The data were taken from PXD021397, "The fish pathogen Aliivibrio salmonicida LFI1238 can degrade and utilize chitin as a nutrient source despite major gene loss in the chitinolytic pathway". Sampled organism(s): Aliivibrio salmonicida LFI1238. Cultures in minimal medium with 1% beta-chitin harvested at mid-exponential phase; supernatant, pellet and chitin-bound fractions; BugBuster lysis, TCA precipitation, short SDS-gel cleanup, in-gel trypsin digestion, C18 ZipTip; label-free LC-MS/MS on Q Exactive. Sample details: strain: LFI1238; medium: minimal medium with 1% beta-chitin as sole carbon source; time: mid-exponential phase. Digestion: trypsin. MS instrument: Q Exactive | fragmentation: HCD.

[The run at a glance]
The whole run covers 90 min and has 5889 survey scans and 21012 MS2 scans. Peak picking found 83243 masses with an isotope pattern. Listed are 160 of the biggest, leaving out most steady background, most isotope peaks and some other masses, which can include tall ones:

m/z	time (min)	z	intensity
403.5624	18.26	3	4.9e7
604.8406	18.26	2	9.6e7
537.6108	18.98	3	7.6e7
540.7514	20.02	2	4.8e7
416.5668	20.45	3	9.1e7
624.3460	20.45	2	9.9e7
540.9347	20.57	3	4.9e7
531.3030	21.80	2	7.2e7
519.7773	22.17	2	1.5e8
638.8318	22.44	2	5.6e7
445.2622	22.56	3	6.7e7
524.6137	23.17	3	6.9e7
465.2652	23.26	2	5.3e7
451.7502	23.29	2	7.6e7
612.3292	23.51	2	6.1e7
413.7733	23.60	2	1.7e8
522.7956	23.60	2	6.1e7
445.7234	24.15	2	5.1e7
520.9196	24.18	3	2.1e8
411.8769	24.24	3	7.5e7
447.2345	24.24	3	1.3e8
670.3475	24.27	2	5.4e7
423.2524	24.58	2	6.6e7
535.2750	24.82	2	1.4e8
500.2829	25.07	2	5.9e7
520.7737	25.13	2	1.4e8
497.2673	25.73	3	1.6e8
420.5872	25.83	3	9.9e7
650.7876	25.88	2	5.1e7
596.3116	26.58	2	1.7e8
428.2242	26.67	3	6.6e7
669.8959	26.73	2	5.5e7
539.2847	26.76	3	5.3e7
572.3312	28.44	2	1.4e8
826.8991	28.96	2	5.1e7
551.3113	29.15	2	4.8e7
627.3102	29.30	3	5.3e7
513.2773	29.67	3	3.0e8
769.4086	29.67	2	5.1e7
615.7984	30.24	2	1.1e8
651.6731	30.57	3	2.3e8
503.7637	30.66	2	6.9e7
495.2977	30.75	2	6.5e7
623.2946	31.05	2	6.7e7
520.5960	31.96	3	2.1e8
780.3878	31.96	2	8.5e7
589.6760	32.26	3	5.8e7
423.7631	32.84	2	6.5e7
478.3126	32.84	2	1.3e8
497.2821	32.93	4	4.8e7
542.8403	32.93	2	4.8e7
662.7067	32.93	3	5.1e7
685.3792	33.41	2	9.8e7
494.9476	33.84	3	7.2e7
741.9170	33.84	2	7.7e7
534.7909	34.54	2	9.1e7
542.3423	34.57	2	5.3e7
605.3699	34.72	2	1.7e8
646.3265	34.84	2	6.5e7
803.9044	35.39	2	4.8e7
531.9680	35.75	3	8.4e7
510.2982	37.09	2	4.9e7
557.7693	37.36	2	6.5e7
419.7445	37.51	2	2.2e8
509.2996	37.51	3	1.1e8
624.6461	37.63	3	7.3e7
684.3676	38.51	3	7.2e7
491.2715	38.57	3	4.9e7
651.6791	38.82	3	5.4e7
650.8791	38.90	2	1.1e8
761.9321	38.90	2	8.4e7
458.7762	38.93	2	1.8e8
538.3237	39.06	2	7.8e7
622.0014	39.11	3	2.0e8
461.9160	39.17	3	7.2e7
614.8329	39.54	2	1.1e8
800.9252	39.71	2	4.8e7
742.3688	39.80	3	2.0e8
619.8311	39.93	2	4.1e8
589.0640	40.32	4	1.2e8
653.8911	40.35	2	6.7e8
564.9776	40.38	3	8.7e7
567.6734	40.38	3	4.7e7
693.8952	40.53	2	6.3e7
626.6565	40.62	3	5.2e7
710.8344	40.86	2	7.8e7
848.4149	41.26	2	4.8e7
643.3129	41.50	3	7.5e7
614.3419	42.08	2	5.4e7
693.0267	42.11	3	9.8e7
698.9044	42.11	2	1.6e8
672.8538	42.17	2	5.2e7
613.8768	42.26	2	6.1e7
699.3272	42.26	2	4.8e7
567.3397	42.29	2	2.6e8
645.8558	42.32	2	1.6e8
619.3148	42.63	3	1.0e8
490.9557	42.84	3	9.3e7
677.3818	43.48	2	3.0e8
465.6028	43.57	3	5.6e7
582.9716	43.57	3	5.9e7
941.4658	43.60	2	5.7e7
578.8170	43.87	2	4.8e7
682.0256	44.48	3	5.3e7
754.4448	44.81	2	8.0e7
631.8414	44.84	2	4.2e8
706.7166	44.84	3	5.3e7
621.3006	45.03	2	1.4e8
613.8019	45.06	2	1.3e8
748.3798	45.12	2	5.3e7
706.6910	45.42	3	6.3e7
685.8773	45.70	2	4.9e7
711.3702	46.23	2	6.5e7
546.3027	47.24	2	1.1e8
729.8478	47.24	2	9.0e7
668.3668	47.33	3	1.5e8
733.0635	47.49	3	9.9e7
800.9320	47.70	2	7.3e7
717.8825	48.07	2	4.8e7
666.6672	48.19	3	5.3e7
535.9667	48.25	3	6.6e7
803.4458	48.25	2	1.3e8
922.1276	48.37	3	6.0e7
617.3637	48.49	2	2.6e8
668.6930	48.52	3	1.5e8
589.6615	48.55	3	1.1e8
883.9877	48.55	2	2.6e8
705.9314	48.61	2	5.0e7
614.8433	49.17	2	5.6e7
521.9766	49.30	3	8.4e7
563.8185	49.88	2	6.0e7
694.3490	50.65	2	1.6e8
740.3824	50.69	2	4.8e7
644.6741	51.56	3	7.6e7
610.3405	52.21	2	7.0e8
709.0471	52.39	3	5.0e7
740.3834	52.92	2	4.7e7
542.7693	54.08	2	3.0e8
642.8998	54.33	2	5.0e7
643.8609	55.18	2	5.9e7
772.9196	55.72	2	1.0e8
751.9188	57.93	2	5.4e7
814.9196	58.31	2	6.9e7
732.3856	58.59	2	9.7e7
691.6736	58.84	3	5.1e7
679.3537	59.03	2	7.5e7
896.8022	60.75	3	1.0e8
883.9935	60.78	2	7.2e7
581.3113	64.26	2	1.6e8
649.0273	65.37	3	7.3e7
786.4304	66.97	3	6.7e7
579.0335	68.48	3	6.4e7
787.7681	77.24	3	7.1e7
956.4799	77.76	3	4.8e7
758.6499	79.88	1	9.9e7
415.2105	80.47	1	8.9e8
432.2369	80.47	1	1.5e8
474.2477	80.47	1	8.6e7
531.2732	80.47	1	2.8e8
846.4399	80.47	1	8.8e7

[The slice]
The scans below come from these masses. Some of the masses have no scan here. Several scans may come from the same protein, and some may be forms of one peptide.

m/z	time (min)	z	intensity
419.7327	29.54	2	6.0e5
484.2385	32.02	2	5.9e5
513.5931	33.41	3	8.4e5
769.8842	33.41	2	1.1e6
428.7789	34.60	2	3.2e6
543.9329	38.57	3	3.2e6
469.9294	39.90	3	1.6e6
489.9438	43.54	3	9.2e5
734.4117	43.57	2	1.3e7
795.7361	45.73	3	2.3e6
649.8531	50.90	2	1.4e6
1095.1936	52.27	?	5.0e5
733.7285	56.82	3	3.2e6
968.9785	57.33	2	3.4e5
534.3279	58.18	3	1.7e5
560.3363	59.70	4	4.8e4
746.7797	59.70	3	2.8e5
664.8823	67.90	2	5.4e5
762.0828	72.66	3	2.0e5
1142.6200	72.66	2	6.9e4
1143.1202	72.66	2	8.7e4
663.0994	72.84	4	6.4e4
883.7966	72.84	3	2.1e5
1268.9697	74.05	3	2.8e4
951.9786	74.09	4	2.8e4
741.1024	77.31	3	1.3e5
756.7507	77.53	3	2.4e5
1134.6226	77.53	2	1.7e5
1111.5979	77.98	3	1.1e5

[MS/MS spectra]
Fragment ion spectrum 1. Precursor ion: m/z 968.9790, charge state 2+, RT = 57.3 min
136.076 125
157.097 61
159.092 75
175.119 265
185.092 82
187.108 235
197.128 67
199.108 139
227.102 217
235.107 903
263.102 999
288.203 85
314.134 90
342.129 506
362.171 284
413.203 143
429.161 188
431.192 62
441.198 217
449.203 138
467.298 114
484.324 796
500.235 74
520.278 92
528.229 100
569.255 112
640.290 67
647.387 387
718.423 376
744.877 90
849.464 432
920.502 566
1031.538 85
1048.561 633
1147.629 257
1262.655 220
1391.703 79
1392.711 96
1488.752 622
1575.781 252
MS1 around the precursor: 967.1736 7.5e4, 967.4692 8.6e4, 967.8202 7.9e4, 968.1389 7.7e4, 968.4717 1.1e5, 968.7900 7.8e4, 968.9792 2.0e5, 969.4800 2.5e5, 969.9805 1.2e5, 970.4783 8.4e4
Labelled peaks: 263.10: b2, 235.11: a2, 484.32: y4, 1048.56: y9, 1488.75: y13, 920.50: y8, 342.13: int. PED, 849.46: y7, 647.39: y5, 718.42: y6, 362.17: b3, 175.12: y1, 1147.63: y10, 1575.78: y14, 187.11: int. VS, 1262.66: y11, 441.20: int. PEDV, 227.10: int. PE, 429.16: int. SPED, 413.20: int. VSPE, 199.11: int. PE-CO, 449.20: b4, 136.08: Imm-Y, 467.30: y4-NH3, 569.26: int. PEDVQ, 1392.71: y12 isotope, 744.88: y13++, 314.13: int. SPE, 1031.54: y9-NH3, 288.20: y2, 185.09: int. SP, 1391.70: y12, 197.13: int. PV, 640.29: int. PEDVQA, 431.19: b4-H2O, 157.10: int. SP-CO
Interpretation: DFVSPEDVQAMAYPVLR 0.99

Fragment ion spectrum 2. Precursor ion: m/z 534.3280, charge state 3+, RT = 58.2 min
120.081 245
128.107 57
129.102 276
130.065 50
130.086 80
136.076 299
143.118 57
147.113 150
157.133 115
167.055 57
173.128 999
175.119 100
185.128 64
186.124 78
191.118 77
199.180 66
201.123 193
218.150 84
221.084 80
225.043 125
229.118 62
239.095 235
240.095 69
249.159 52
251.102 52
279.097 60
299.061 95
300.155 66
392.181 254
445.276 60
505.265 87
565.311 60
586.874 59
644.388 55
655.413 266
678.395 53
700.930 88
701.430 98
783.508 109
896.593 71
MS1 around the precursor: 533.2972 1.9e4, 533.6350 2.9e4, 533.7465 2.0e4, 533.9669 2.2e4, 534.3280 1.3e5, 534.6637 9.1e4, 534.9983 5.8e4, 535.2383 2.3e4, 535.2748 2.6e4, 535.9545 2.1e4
Labelled peaks: 173.13: a2, 136.08: Imm-Y, 129.10: y1-H2O, 655.41: y6, 392.18: int. LDY, 201.12: b2, 147.11: y1, 783.51: y7, 701.43: y12++ isotope, 700.93: y12++, 505.27: int. ILDY, 218.15: y2, 130.09: y1-NH3, 896.59: y8, 229.12: int. LD, 279.10: int. DY, 445.28: y4, 586.87: y10++, 644.39: y11++, 251.10: int. DY-CO
Interpretation: SILDYLLKPIVQAK 0.99

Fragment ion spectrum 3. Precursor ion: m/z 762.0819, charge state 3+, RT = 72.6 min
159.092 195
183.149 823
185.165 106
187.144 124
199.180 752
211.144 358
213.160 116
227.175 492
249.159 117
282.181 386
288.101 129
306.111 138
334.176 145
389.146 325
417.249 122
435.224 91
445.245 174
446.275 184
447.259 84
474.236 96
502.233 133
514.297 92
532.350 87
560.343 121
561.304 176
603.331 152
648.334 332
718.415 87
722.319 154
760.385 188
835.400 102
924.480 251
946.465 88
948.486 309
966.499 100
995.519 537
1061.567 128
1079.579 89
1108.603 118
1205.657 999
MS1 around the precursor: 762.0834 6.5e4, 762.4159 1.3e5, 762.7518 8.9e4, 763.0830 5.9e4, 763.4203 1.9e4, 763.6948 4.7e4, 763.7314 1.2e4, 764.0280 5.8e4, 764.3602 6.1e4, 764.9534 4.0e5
Labelled peaks: 1205.66: y10, 183.15: int. IP-CO, 199.18: a2, 995.52: y8, 227.18: b2, 282.18: int. PIA, 211.14: int. IP, 648.33: y5, 389.15: int. SDW, 948.49: b9-H2O, 924.48: y7, 159.09: Imm-W, 446.28: y3, 561.30: y4, 445.25: int. PIAY, 603.33: y10++, 334.18: int. LYG, 306.11: int. TGM[+15.9949], 502.23: int. LSDW, 288.10: int. TGM[+15.9949]-H2O, 1061.57: b10-H2O, 560.34: b5, 1108.60: y9, 966.50: b9, 435.22: int. YGLT, 1079.58: b10, 718.42: b7, 532.35: a5, 447.26: b4
Interpretation: LLYGLTGM[+15.9949]TIPIAYLSDWLK 0.99

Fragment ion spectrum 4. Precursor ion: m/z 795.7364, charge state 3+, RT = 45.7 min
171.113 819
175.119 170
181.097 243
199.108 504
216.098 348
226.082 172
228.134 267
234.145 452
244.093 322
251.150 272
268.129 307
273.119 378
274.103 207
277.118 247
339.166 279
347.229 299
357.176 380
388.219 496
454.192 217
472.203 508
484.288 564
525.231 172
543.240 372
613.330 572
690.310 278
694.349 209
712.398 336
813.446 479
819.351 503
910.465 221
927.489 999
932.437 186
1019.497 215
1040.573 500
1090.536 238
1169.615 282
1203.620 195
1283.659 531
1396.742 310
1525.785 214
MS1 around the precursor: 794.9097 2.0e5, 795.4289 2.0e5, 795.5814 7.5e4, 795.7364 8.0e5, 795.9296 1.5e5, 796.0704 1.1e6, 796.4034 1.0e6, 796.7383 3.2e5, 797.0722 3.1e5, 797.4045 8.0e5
Labelled peaks: 927.49: y8, 171.11: b2, 613.33: y5, 484.29: y4, 1283.66: y11, 472.20: int. PTSAD, 199.11: int. PT, 1040.57: y9, 813.45: y7, 234.15: y2, 357.18: int. ELN, 543.24: int. PTSADA, 216.10: int. NT, 712.40: y6, 244.09: int. NE, 1396.74: y12, 347.23: y3, 1169.62: y10, 339.17: int. ELN-H2O, 251.15: int. HL, 228.13: int. LN, 277.12: int. FE, 181.10: int. PT-H2O, 910.47: y8-NH3, 1525.79: y13, 274.10: int. SAD, 226.08: int. NE-H2O
Interpretation: GLPTSADAFELNELNTVEHLSK 0.99

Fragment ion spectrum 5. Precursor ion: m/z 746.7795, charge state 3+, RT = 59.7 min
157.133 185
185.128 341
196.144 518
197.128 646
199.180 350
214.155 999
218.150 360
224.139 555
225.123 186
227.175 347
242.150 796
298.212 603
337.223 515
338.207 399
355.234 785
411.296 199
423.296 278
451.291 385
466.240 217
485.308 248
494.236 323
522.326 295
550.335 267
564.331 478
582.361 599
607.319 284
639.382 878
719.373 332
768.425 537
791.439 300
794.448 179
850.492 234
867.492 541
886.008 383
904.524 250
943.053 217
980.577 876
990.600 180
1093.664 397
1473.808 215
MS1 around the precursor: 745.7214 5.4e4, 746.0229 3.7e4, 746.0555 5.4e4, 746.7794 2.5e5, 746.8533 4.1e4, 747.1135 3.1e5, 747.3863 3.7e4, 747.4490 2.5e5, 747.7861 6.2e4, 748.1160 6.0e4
Labelled peaks: 214.16: a2, 639.38: y7, 980.58: y10, 242.15: b2, 355.23: b3, 298.21: int. LIA, 582.36: y6, 224.14: b2-H2O, 867.49: y9, 768.43: y8, 337.22: b3-H2O, 564.33: b11-H2O++, 338.21: b3-NH3, 1093.66: y11, 451.29: b4-NH3, 886.01: y18++, 218.15: y2, 199.18: int. LL-CO, 227.18: int. LL, 185.13: int. IA, 522.33: b5-NH3, 485.31: y5, 850.49: y17++, 1473.81: y15, 411.30: int. LLIA, 225.12: b2-NH3, 157.13: int. IA-CO, 990.60: b10-H2O
Interpretation: QLLIALLADGHILVEGPPGLAK 0.99

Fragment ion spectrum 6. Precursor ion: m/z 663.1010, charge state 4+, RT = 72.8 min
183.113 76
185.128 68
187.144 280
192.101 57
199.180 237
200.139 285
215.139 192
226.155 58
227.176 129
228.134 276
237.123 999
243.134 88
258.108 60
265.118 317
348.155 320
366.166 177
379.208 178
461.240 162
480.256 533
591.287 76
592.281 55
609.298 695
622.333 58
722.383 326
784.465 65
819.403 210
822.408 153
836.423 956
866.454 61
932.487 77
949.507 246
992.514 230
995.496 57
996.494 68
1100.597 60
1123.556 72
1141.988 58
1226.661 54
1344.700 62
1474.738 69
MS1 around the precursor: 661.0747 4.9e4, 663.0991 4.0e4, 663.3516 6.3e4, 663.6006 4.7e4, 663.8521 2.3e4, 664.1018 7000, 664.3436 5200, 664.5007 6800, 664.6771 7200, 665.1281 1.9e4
Labelled peaks: 237.12: a2, 836.42: y7, 609.30: y5, 480.26: y4, 722.38: y6, 348.16: b3-H2O, 265.12: b2, 200.14: int. VQ-CO, 187.14: int. TI-CO, 228.13: int. VQ, 949.51: y8, 819.40: y7-NH3, 215.14: int. TI, 379.21: y3, 366.17: b3, 461.24: b4-H2O, 243.13: int. LE, 932.49: y8-NH3, 591.29: y5-H2O, 1344.70: b12, 258.11: int. EQ, 592.28: b5-H2O
Interpretation: TYTIMGLVQHSLEQVINIETGFR 0.90

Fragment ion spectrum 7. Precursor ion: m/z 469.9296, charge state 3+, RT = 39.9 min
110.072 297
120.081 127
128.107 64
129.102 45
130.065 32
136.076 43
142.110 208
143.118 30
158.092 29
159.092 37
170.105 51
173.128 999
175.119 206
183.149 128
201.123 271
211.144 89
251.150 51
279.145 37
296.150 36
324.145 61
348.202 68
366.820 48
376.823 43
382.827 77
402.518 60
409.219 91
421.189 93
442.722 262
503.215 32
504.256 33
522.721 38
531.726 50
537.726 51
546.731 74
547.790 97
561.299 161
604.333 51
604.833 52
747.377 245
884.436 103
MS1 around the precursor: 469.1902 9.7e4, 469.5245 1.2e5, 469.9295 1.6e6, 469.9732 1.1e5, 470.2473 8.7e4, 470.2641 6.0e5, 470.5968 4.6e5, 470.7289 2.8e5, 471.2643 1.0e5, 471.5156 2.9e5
Labelled peaks: 173.13: a2, 110.07: Imm-H, 201.12: b2, 442.72: y7++, 747.38: y6, 175.12: y1, 561.30: y5, 183.15: int. LP-CO, 884.44: y7, 547.79: y9++, 211.14: int. LP, 348.20: int. PIH, 324.15: int. HW, 604.83: y10++ isotope, 251.15: int. IH, 604.33: y10++, 159.09: Imm-W, 296.15: int. HW-CO, 158.09: y1-NH3
Interpretation: SILPIHWSIADR 0.99

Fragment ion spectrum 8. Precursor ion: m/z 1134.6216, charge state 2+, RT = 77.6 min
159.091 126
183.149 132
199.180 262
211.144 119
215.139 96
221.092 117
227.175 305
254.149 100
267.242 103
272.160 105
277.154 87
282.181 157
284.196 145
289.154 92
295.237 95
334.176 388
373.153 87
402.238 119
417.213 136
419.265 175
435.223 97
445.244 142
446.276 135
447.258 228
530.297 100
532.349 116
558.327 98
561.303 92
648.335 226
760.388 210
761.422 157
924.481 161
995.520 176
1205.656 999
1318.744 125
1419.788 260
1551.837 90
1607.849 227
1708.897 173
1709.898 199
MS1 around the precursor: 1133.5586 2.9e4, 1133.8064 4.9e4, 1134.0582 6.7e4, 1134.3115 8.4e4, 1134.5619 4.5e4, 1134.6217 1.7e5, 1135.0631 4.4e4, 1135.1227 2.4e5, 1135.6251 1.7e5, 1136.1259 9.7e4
Compared with scan 3, this peptide measures about 16.00 Da lighter. Shared peaks include that scan's b2, b4, y3, y4, y5, y7, y8 and y10.
Labelled peaks: 1205.66: y10, 334.18: int. LYG, 227.18: b2, 199.18: a2, 1419.79: y12, 447.26: b4, 1607.85: y14, 648.34: y5, 1709.90: y15 isotope, 995.52: y8, 419.27: a4, 1708.90: y15, 924.48: y7, 761.42: y6, 282.18: int. PIA, 445.24: int. PIAY, 446.28: y3, 183.15: int. IP-CO, 159.09: Imm-W, 1318.74: y11, 211.14: int. IP, 221.09: int. YG, 272.16: int. GLT, 254.15: int. GLT-H2O, 558.33: int. PIAYL, 435.22: int. YGLT, 215.14: int. LT, 561.30: y4, 277.15: int. LY
Interpretation: LLYGLTGMTIPIAYLSDWLK 0.99

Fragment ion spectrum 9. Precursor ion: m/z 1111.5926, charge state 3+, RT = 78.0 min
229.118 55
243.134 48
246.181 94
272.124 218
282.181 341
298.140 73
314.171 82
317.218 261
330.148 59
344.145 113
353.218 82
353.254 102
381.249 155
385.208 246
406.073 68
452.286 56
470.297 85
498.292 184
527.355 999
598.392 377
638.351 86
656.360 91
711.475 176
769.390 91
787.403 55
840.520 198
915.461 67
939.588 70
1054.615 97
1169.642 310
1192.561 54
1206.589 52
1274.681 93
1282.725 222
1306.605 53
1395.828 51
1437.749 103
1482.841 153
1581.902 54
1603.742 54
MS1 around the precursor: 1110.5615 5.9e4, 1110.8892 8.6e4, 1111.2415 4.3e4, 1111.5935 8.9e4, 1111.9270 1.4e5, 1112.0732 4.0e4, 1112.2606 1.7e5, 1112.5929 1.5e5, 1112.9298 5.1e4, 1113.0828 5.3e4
Labelled peaks: nothing assigned
Interpretation: unknown
A peptide near this m/z would explain some peaks: AAELLGTM[+15.9949]QGGYNIDSLVSLLDDVELAPIAVK [z=3] - 246.18: y2, 272.12: b3, 317.22: y3, 385.21: b4, 498.29: b5, 527.36: y5, 598.39: y6, 656.36: b7, 711.48: y7, 840.52: y8, 939.59: y9, 1054.62: y10, 1169.64: y11, 1282.73: y12, 1482.84: y14, 1581.90: y15

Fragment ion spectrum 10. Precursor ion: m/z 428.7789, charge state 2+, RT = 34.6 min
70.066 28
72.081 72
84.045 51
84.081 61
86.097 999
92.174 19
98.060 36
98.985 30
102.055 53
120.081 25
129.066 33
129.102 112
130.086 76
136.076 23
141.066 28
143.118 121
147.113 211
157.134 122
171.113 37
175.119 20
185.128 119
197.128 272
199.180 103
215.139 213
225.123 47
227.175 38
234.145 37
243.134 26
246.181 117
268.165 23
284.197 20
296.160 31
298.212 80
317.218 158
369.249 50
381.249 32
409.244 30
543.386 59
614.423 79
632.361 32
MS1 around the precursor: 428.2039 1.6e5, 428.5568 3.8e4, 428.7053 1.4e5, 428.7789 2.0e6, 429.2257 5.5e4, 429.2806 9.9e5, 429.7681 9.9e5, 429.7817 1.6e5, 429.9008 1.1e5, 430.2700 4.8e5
Labelled peaks: 86.10: Imm-L/I, 215.14: a2, 147.11: y1, 317.22: y3, 157.13: int. LA-CO, 143.12: int. AV-CO, 185.13: int. LA, 246.18: y2, 129.10: y1-H2O, 199.18: int. LL-CO, 298.21: int. LAL, 614.42: y6, 130.09: y1-NH3, 72.08: Imm-V, 84.08: Imm-K-NH3, 543.39: y5, 102.06: a1, 84.05: Imm-E-H2O, 369.25: int. ALLA, 225.12: b2-H2O, 227.18: int. LL, 171.11: int. AV, 296.16: b3-H2O, 409.24: b4-H2O, 243.13: b2, 284.20: int. LAV
Interpretation: ELALLAVK 0.99

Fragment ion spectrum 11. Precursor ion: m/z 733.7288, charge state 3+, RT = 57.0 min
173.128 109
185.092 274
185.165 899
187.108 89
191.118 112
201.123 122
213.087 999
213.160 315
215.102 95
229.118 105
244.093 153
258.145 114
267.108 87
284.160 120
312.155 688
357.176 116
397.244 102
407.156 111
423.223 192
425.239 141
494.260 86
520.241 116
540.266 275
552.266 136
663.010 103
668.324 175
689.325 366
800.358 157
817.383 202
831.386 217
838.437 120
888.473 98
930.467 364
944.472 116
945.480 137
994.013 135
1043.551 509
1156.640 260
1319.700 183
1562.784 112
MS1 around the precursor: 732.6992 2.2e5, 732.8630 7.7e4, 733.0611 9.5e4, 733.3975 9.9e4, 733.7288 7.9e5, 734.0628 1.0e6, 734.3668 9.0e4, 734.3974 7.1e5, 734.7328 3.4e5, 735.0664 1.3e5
Labelled peaks: 213.09: int. PD, 185.17: a2, 312.16: int. PDV, 689.33: y5, 930.47: y7, 213.16: b2, 540.27: int. PDVLD, 185.09: int. PD-CO, 817.38: y6, 423.22: y3, 1319.70: y10, 668.32: int. PDVLDQ, 800.36: y6-NH3, 244.09: int. DQ, 425.24: b4, 945.48: y15++, 552.27: y4, 994.01: y16++, 201.12: int. LD-CO, 838.44: y13++, 520.24: int. LDQY, 357.18: int. LDQ, 258.15: y2-H2O, 1562.78: y12, 407.16: int. DQY, 229.12: int. LD, 663.01: y16+++, 397.24: a4, 215.10: int. DV, 187.11: int. DV-CO, 267.11: int. HE
Interpretation: VLPDVLDQYILLQHEFEK 0.99

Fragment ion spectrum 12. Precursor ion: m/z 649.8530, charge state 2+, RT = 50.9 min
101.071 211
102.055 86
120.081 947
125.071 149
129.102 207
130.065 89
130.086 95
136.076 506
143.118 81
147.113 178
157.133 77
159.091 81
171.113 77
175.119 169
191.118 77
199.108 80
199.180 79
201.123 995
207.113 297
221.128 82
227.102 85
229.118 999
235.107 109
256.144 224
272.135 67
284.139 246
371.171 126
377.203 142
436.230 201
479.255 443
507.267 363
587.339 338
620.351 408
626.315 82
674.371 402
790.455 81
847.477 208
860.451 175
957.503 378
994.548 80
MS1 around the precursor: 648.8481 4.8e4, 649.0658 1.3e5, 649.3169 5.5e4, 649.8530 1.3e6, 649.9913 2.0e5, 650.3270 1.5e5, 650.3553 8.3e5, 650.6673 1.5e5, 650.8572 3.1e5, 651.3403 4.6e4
Labelled peaks: 229.12: b2, 201.12: a2, 479.26: y8++, 674.37: y6, 957.50: y8, 587.34: y5, 284.14: int. PW, 256.14: int. PW-CO, 129.10: y1-H2O, 147.11: y1, 860.45: y7, 377.20: y3, 371.17: int. PWS, 130.09: y1-NH3, 102.06: Imm-E, 159.09: Imm-W
Interpretation: DLIPWSPITEK 0.99

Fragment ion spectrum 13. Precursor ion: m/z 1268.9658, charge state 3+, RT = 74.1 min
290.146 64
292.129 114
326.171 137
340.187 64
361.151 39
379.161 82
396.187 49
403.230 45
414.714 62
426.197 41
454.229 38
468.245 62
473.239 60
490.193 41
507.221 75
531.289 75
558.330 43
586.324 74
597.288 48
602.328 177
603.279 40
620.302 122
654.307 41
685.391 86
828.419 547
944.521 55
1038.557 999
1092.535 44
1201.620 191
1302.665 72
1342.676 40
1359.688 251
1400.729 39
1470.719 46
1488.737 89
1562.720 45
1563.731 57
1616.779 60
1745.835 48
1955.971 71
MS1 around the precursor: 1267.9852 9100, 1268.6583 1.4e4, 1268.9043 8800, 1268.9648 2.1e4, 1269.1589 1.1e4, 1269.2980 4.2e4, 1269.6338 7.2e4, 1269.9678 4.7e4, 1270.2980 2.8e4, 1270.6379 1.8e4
Labelled peaks: 1038.56: y9, 828.42: y7, 1359.69: y12, 1201.62: y10, 602.33: y5, 326.17: int. LPD, 620.30: b5, 292.13: int. YQ, 1488.74: y13, 685.39: int. PDLFLV, 379.16: b3, 531.29: y4, 507.22: b4, 586.32: int. PDLFL, 1302.67: y11, 1955.97: y17, 290.15: y2, 340.19: int. PIE, 414.71: y7++, 468.25: int. PIEQ, 473.24: int. PDLF, 1616.78: y14, 597.29: int. PIEQE, 1745.84: y15, 1470.72: y13-H2O, 403.23: y3, 1092.54: b9, 426.20: int. PEAQ, 654.31: int. PIEQEG, 490.19: b4-NH3, 603.28: b5-NH3, 361.15: b3-H2O, 454.23: int. QLPD
Interpretation: NTYQLPDLFLVMATQNPIEQEGTYPLPEAQLDR 0.99

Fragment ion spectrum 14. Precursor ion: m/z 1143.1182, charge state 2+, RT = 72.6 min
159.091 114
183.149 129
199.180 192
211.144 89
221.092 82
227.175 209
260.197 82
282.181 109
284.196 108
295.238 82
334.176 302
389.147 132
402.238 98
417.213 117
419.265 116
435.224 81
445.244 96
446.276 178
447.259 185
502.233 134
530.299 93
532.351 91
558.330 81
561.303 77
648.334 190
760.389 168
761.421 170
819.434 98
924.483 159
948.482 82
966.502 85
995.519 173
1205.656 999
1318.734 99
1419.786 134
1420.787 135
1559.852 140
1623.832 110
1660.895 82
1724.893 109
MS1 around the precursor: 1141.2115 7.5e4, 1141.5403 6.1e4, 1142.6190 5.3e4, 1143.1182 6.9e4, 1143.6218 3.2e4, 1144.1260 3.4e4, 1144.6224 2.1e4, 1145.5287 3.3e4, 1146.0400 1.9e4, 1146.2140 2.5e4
Labelled peaks: 1205.66: y10, 334.18: int. LYG, 227.18: b2, 199.18: a2, 648.33: y5, 447.26: b4, 446.28: y3, 995.52: y8, 761.42: y6, 924.48: y7, 1559.85: y14-CH4SO, 1420.79: y12 isotope, 1419.79: y12, 502.23: int. LSDW, 389.15: int. SDW, 183.15: int. IP-CO, 419.27: a4, 159.09: Imm-W, 1623.83: y14, 1724.89: y15, 282.18: int. PIA, 1318.73: y11, 445.24: int. PIAY, 211.14: int. IP, 966.50: b9, 948.48: b9-H2O, 260.20: y2, 1660.90: y15-CH4SO, 221.09: int. YG, 435.22: int. YGLT, 558.33: int. PIAYL, 561.30: y4
Interpretation: LLYGLTGM[+15.9949]TIPIAYLSDWLK via the M+1 peak 0.99

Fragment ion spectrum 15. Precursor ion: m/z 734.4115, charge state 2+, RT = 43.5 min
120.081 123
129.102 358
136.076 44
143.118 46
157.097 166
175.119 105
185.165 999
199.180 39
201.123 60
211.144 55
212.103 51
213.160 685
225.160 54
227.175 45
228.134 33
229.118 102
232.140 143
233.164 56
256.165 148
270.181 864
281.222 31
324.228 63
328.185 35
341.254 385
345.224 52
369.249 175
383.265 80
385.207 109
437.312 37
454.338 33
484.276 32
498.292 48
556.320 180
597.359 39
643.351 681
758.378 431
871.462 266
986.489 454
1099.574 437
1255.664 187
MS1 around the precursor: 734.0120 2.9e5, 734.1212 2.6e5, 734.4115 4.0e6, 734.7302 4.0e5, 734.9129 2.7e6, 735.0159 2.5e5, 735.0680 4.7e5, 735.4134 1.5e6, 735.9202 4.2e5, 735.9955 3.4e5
Labelled peaks: 185.17: a2, 270.18: b3, 213.16: b2, 643.35: y6, 986.49: y9, 1099.57: y10, 758.38: y7, 341.25: a4, 129.10: int. VG-CO, 871.46: y8, 1255.66: y12, 556.32: y5, 369.25: b4, 157.10: int. VG, 256.17: int. VGV, 232.14: y2, 385.21: int. GVLD, 175.12: y1, 229.12: int. LD, 201.12: int. LD-CO, 345.22: y3, 212.10: int. PN, 597.36: b6, 328.19: int. VLD, 228.13: int. NI
Interpretation: LVGVLDIDSPNIGR 0.99

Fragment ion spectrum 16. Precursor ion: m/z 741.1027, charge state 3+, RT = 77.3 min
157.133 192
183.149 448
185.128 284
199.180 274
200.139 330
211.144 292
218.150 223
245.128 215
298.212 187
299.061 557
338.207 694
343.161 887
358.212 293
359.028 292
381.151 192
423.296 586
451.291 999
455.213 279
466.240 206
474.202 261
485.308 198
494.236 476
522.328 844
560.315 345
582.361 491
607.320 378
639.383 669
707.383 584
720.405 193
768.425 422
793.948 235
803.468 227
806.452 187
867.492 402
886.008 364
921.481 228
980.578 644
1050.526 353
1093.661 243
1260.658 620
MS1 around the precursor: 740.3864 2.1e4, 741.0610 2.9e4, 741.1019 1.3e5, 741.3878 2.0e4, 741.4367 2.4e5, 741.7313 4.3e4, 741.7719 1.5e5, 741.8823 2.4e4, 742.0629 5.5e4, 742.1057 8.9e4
Relative to scan 5, this peptide measures about 17.03 Da lighter. Shared peaks include that scan's y5, y6, y7, y8, y9, y10, y11 and y18++. Shifted by that mass: that scan's b3 to 338.21.
Labelled peaks: 451.29: b4, 522.33: b5, 338.21: b3, 639.38: y7, 980.58: y10, 423.30: a4, 582.36: y6, 768.43: y8, 867.49: y9, 886.01: y18++, 200.14: y2-H2O, 185.13: int. IA, 1093.66: y11, 793.95: y16++, 218.15: y2, 485.31: y5, 157.13: int. IA-CO, 381.15: int. ADGH, 298.21: int. LIA
Interpretation: [-17.0265]-QLLIALLADGHILVEGPPGLAK 0.99

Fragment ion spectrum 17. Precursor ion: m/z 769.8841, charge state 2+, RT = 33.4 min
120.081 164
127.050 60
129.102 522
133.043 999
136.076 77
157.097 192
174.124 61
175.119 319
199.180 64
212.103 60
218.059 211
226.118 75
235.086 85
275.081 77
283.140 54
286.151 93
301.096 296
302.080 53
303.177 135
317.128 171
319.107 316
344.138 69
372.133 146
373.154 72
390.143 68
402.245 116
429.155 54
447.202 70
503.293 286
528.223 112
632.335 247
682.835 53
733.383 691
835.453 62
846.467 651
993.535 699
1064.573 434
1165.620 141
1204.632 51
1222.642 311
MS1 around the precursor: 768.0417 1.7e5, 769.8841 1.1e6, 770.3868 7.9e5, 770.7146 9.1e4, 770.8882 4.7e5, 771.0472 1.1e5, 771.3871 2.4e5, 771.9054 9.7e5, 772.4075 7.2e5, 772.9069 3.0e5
Labelled peaks: 133.04: Imm-C(cam), 993.54: y8, 733.38: y6, 846.47: y7, 129.10: a2, 1064.57: y9, 175.12: y1, 319.11: int. C[+57.0215]GT, 1222.64: y11, 301.10: int. C[+57.0215]GT-H2O, 503.29: y4, 632.34: y5, 218.06: int. C[+57.0215]G, 157.10: b2, 317.13: b3, 120.08: Imm-F, 1165.62: y10, 303.18: y2, 402.25: y3, 528.22: b6-H2O, 286.15: y2-NH3, 390.14: int. C[+57.0215]GTA, 682.84: y12-H2O++, 1204.63: y11-H2O
Interpretation: GVC[+57.0215]GTAFLTETVQR 0.99

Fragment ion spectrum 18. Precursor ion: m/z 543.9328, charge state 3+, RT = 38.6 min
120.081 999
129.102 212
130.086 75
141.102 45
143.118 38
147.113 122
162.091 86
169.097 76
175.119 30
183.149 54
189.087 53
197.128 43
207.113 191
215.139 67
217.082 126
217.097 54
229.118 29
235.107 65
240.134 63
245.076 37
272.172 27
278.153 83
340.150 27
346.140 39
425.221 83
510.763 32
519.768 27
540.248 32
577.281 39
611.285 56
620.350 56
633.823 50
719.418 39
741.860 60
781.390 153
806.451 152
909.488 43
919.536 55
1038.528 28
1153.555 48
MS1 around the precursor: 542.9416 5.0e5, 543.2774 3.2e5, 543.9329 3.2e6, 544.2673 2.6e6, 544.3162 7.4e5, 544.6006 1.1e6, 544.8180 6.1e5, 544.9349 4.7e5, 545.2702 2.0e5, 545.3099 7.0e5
Labelled peaks: 120.08: Imm-F, 129.10: y1-H2O, 207.11: a2, 781.39: y7, 217.08: int. SE, 147.11: y1, 278.15: y2, 425.22: y3, 130.09: y1-NH3, 235.11: b2, 741.86: y13++, 611.29: y5, 217.10: b2-H2O, 189.09: int. SE-CO, 633.82: y11++, 1153.56: y10, 909.49: y8, 577.28: y10++, 346.14: b3-H2O, 245.08: int. DE, 510.76: y9-H2O++, 540.25: y4, 229.12: int. ID, 1038.53: y9, 519.77: y9++
Interpretation: FSEIDEKGLADFMK 0.99
Probably mixed in: APISVANFIR [z=2] - 169.10: b2, 175.12: y1, 620.35: y5, 719.42: y6, 806.45: y7, 919.54: y8

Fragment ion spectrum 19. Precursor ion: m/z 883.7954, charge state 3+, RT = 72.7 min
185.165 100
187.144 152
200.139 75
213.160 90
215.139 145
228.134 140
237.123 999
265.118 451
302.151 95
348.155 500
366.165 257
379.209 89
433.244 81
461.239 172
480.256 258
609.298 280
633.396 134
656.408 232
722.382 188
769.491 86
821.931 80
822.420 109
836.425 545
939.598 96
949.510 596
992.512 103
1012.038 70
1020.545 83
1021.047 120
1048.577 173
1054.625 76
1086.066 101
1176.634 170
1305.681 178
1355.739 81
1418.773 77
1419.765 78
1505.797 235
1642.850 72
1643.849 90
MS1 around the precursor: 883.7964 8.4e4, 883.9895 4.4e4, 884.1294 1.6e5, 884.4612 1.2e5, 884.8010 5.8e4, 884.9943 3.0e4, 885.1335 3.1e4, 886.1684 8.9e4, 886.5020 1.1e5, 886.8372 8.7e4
The same neutral mass as scan 6, in a different charge state and at about the same time. The peaks in common include that scan's b2, b3, y3, y4, y5, y6, y7 and y8.
Labelled peaks: 237.12: a2, 949.51: y8, 836.43: y7, 348.16: b3-H2O, 265.12: b2, 609.30: y5, 480.26: y4, 366.17: b3, 1505.80: y13, 722.38: y6, 1305.68: y11, 1048.58: y9, 461.24: b4-H2O, 1176.63: y10, 187.14: int. TI-CO, 215.14: int. TI, 228.13: int. VQ, 1021.05: b18++, 1086.07: y19++, 185.17: int. LV-CO, 302.15: int. IMG, 213.16: int. LV, 1643.85: y14 isotope, 379.21: y3, 1020.55: y18++, 821.93: y14++, 1419.77: y12 isotope, 1418.77: y12, 200.14: int. VQ-CO, 1642.85: y14, 1012.04: b18-H2O++
Interpretation: TYTIMGLVQHSLEQVINIETGFR 0.99

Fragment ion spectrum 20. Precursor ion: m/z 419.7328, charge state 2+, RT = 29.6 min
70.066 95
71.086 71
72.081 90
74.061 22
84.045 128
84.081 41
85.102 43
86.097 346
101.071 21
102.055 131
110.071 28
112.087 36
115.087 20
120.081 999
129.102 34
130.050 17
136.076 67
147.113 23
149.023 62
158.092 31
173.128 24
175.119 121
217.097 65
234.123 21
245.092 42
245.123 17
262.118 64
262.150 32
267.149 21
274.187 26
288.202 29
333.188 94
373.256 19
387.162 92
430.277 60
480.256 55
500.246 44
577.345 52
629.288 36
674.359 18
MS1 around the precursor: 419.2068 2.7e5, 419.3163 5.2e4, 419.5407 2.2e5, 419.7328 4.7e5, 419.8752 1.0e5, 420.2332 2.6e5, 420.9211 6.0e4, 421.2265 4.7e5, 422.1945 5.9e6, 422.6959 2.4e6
Labelled peaks: 120.08: Imm-F, 175.12: y1, 72.08: Imm-V, 262.12: b2, 430.28: y4, 577.35: y5, 245.09: b2-NH3, 112.09: Imm-R-NH3, 158.09: y1-NH3, 274.19: y2, 234.12: a2, 373.26: y3, 674.36: y6-NH3
Interpretation: FNFGVVR 0.99
Probably mixed in: RDDLEFFASR [z=3] - 262.15: y2, 333.19: y3, 387.16: b3, 480.26: y4, 500.25: b4, 629.29: b5

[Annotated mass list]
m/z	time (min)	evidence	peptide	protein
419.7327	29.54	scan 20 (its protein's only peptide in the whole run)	FNFGVVR	luxA (rests on one peptide)
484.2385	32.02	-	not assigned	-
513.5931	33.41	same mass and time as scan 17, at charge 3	GVC[+57.0215]GTAFLTETVQR	GAF domain-containing protein (B6ELC4)
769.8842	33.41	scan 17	GVC[+57.0215]GTAFLTETVQR	GAF domain-containing protein (B6ELC4)
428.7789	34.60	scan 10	ELALLAVK	Methyl-accepting chemotaxis protein (B6EQF2)
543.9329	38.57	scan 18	FSEIDEKGLADFMK	GAF domain-containing protein (B6ELC4)
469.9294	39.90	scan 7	SILPIHWSIADR	ampC
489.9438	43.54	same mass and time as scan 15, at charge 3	LVGVLDIDSPNIGR	GAF domain-containing protein (B6ELC4)
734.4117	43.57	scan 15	LVGVLDIDSPNIGR	GAF domain-containing protein (B6ELC4)
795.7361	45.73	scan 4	GLPTSADAFELNELNTVEHLSK	lolB
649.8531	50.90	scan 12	DLIPWSPITEK	ampC
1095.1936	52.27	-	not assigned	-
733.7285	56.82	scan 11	VLPDVLDQYILLQHEFEK	atpH
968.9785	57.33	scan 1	DFVSPEDVQAMAYPVLR	MoxR-like ATPase (B6ERE8)
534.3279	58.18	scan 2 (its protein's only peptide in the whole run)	SILDYLLKPIVQAK	Membrane fusion protein (MFP) family protein (B6EPY9) (rests on one peptide)
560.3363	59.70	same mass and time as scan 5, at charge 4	QLLIALLADGHILVEGPPGLAK	MoxR-like ATPase (B6ERE8)
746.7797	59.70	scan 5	QLLIALLADGHILVEGPPGLAK	MoxR-like ATPase (B6ERE8)
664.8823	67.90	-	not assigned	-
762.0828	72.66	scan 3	LLYGLTGM[+15.9949]TIPIAYLSDWLK	lolB
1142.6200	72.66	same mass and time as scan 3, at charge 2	LLYGLTGM[+15.9949]TIPIAYLSDWLK	lolB
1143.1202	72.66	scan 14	LLYGLTGM[+15.9949]TIPIAYLSDWLK via the M+1 peak	lolB
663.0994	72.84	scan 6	TYTIMGLVQHSLEQVINIETGFR	Methyl-accepting chemotaxis protein (B6EQF2)
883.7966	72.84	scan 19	TYTIMGLVQHSLEQVINIETGFR	Methyl-accepting chemotaxis protein (B6EQF2)
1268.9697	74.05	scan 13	NTYQLPDLFLVMATQNPIEQEGTYPLPEAQLDR	MoxR-like ATPase (B6ERE8)
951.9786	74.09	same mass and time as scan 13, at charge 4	NTYQLPDLFLVMATQNPIEQEGTYPLPEAQLDR	MoxR-like ATPase (B6ERE8)
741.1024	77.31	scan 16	[-17.0265]-QLLIALLADGHILVEGPPGLAK	MoxR-like ATPase (B6ERE8)
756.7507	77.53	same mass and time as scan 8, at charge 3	LLYGLTGMTIPIAYLSDWLK	lolB
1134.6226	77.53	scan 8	LLYGLTGMTIPIAYLSDWLK	lolB
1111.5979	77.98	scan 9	not assigned	-

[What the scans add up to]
- Scans 1, 5, 13 and 16: 3 peptides of MoxR-like ATPase (VSAL_II0527, B6ERE8). These scans cover residues 26-47, 131-163 and 272-288 of its 318 residues.
- Scans 3, 4, 8 and 14: 2 peptides of Outer-membrane lipoprotein LolB (lolB, B6EHH3). These scans cover residues 116-157 of its 203 residues.
- Scans 6, 10 and 19: 2 peptides of Methyl-accepting chemotaxis protein (VSAL_II0170, B6EQF2). These scans cover residues 48-70 and 525-532 of its 543 residues.
- Scans 7 and 12: 2 peptides of Beta-lactamase (ampC, B6EJY3). These scans cover residues 97-107 and 219-230 of its 287 residues.
- Scans 15, 17 and 18: 3 peptides of GAF domain-containing protein (VSAL_I1542, B6ELC4). These scans cover residues 73-86 and 117-144 of its 150 residues.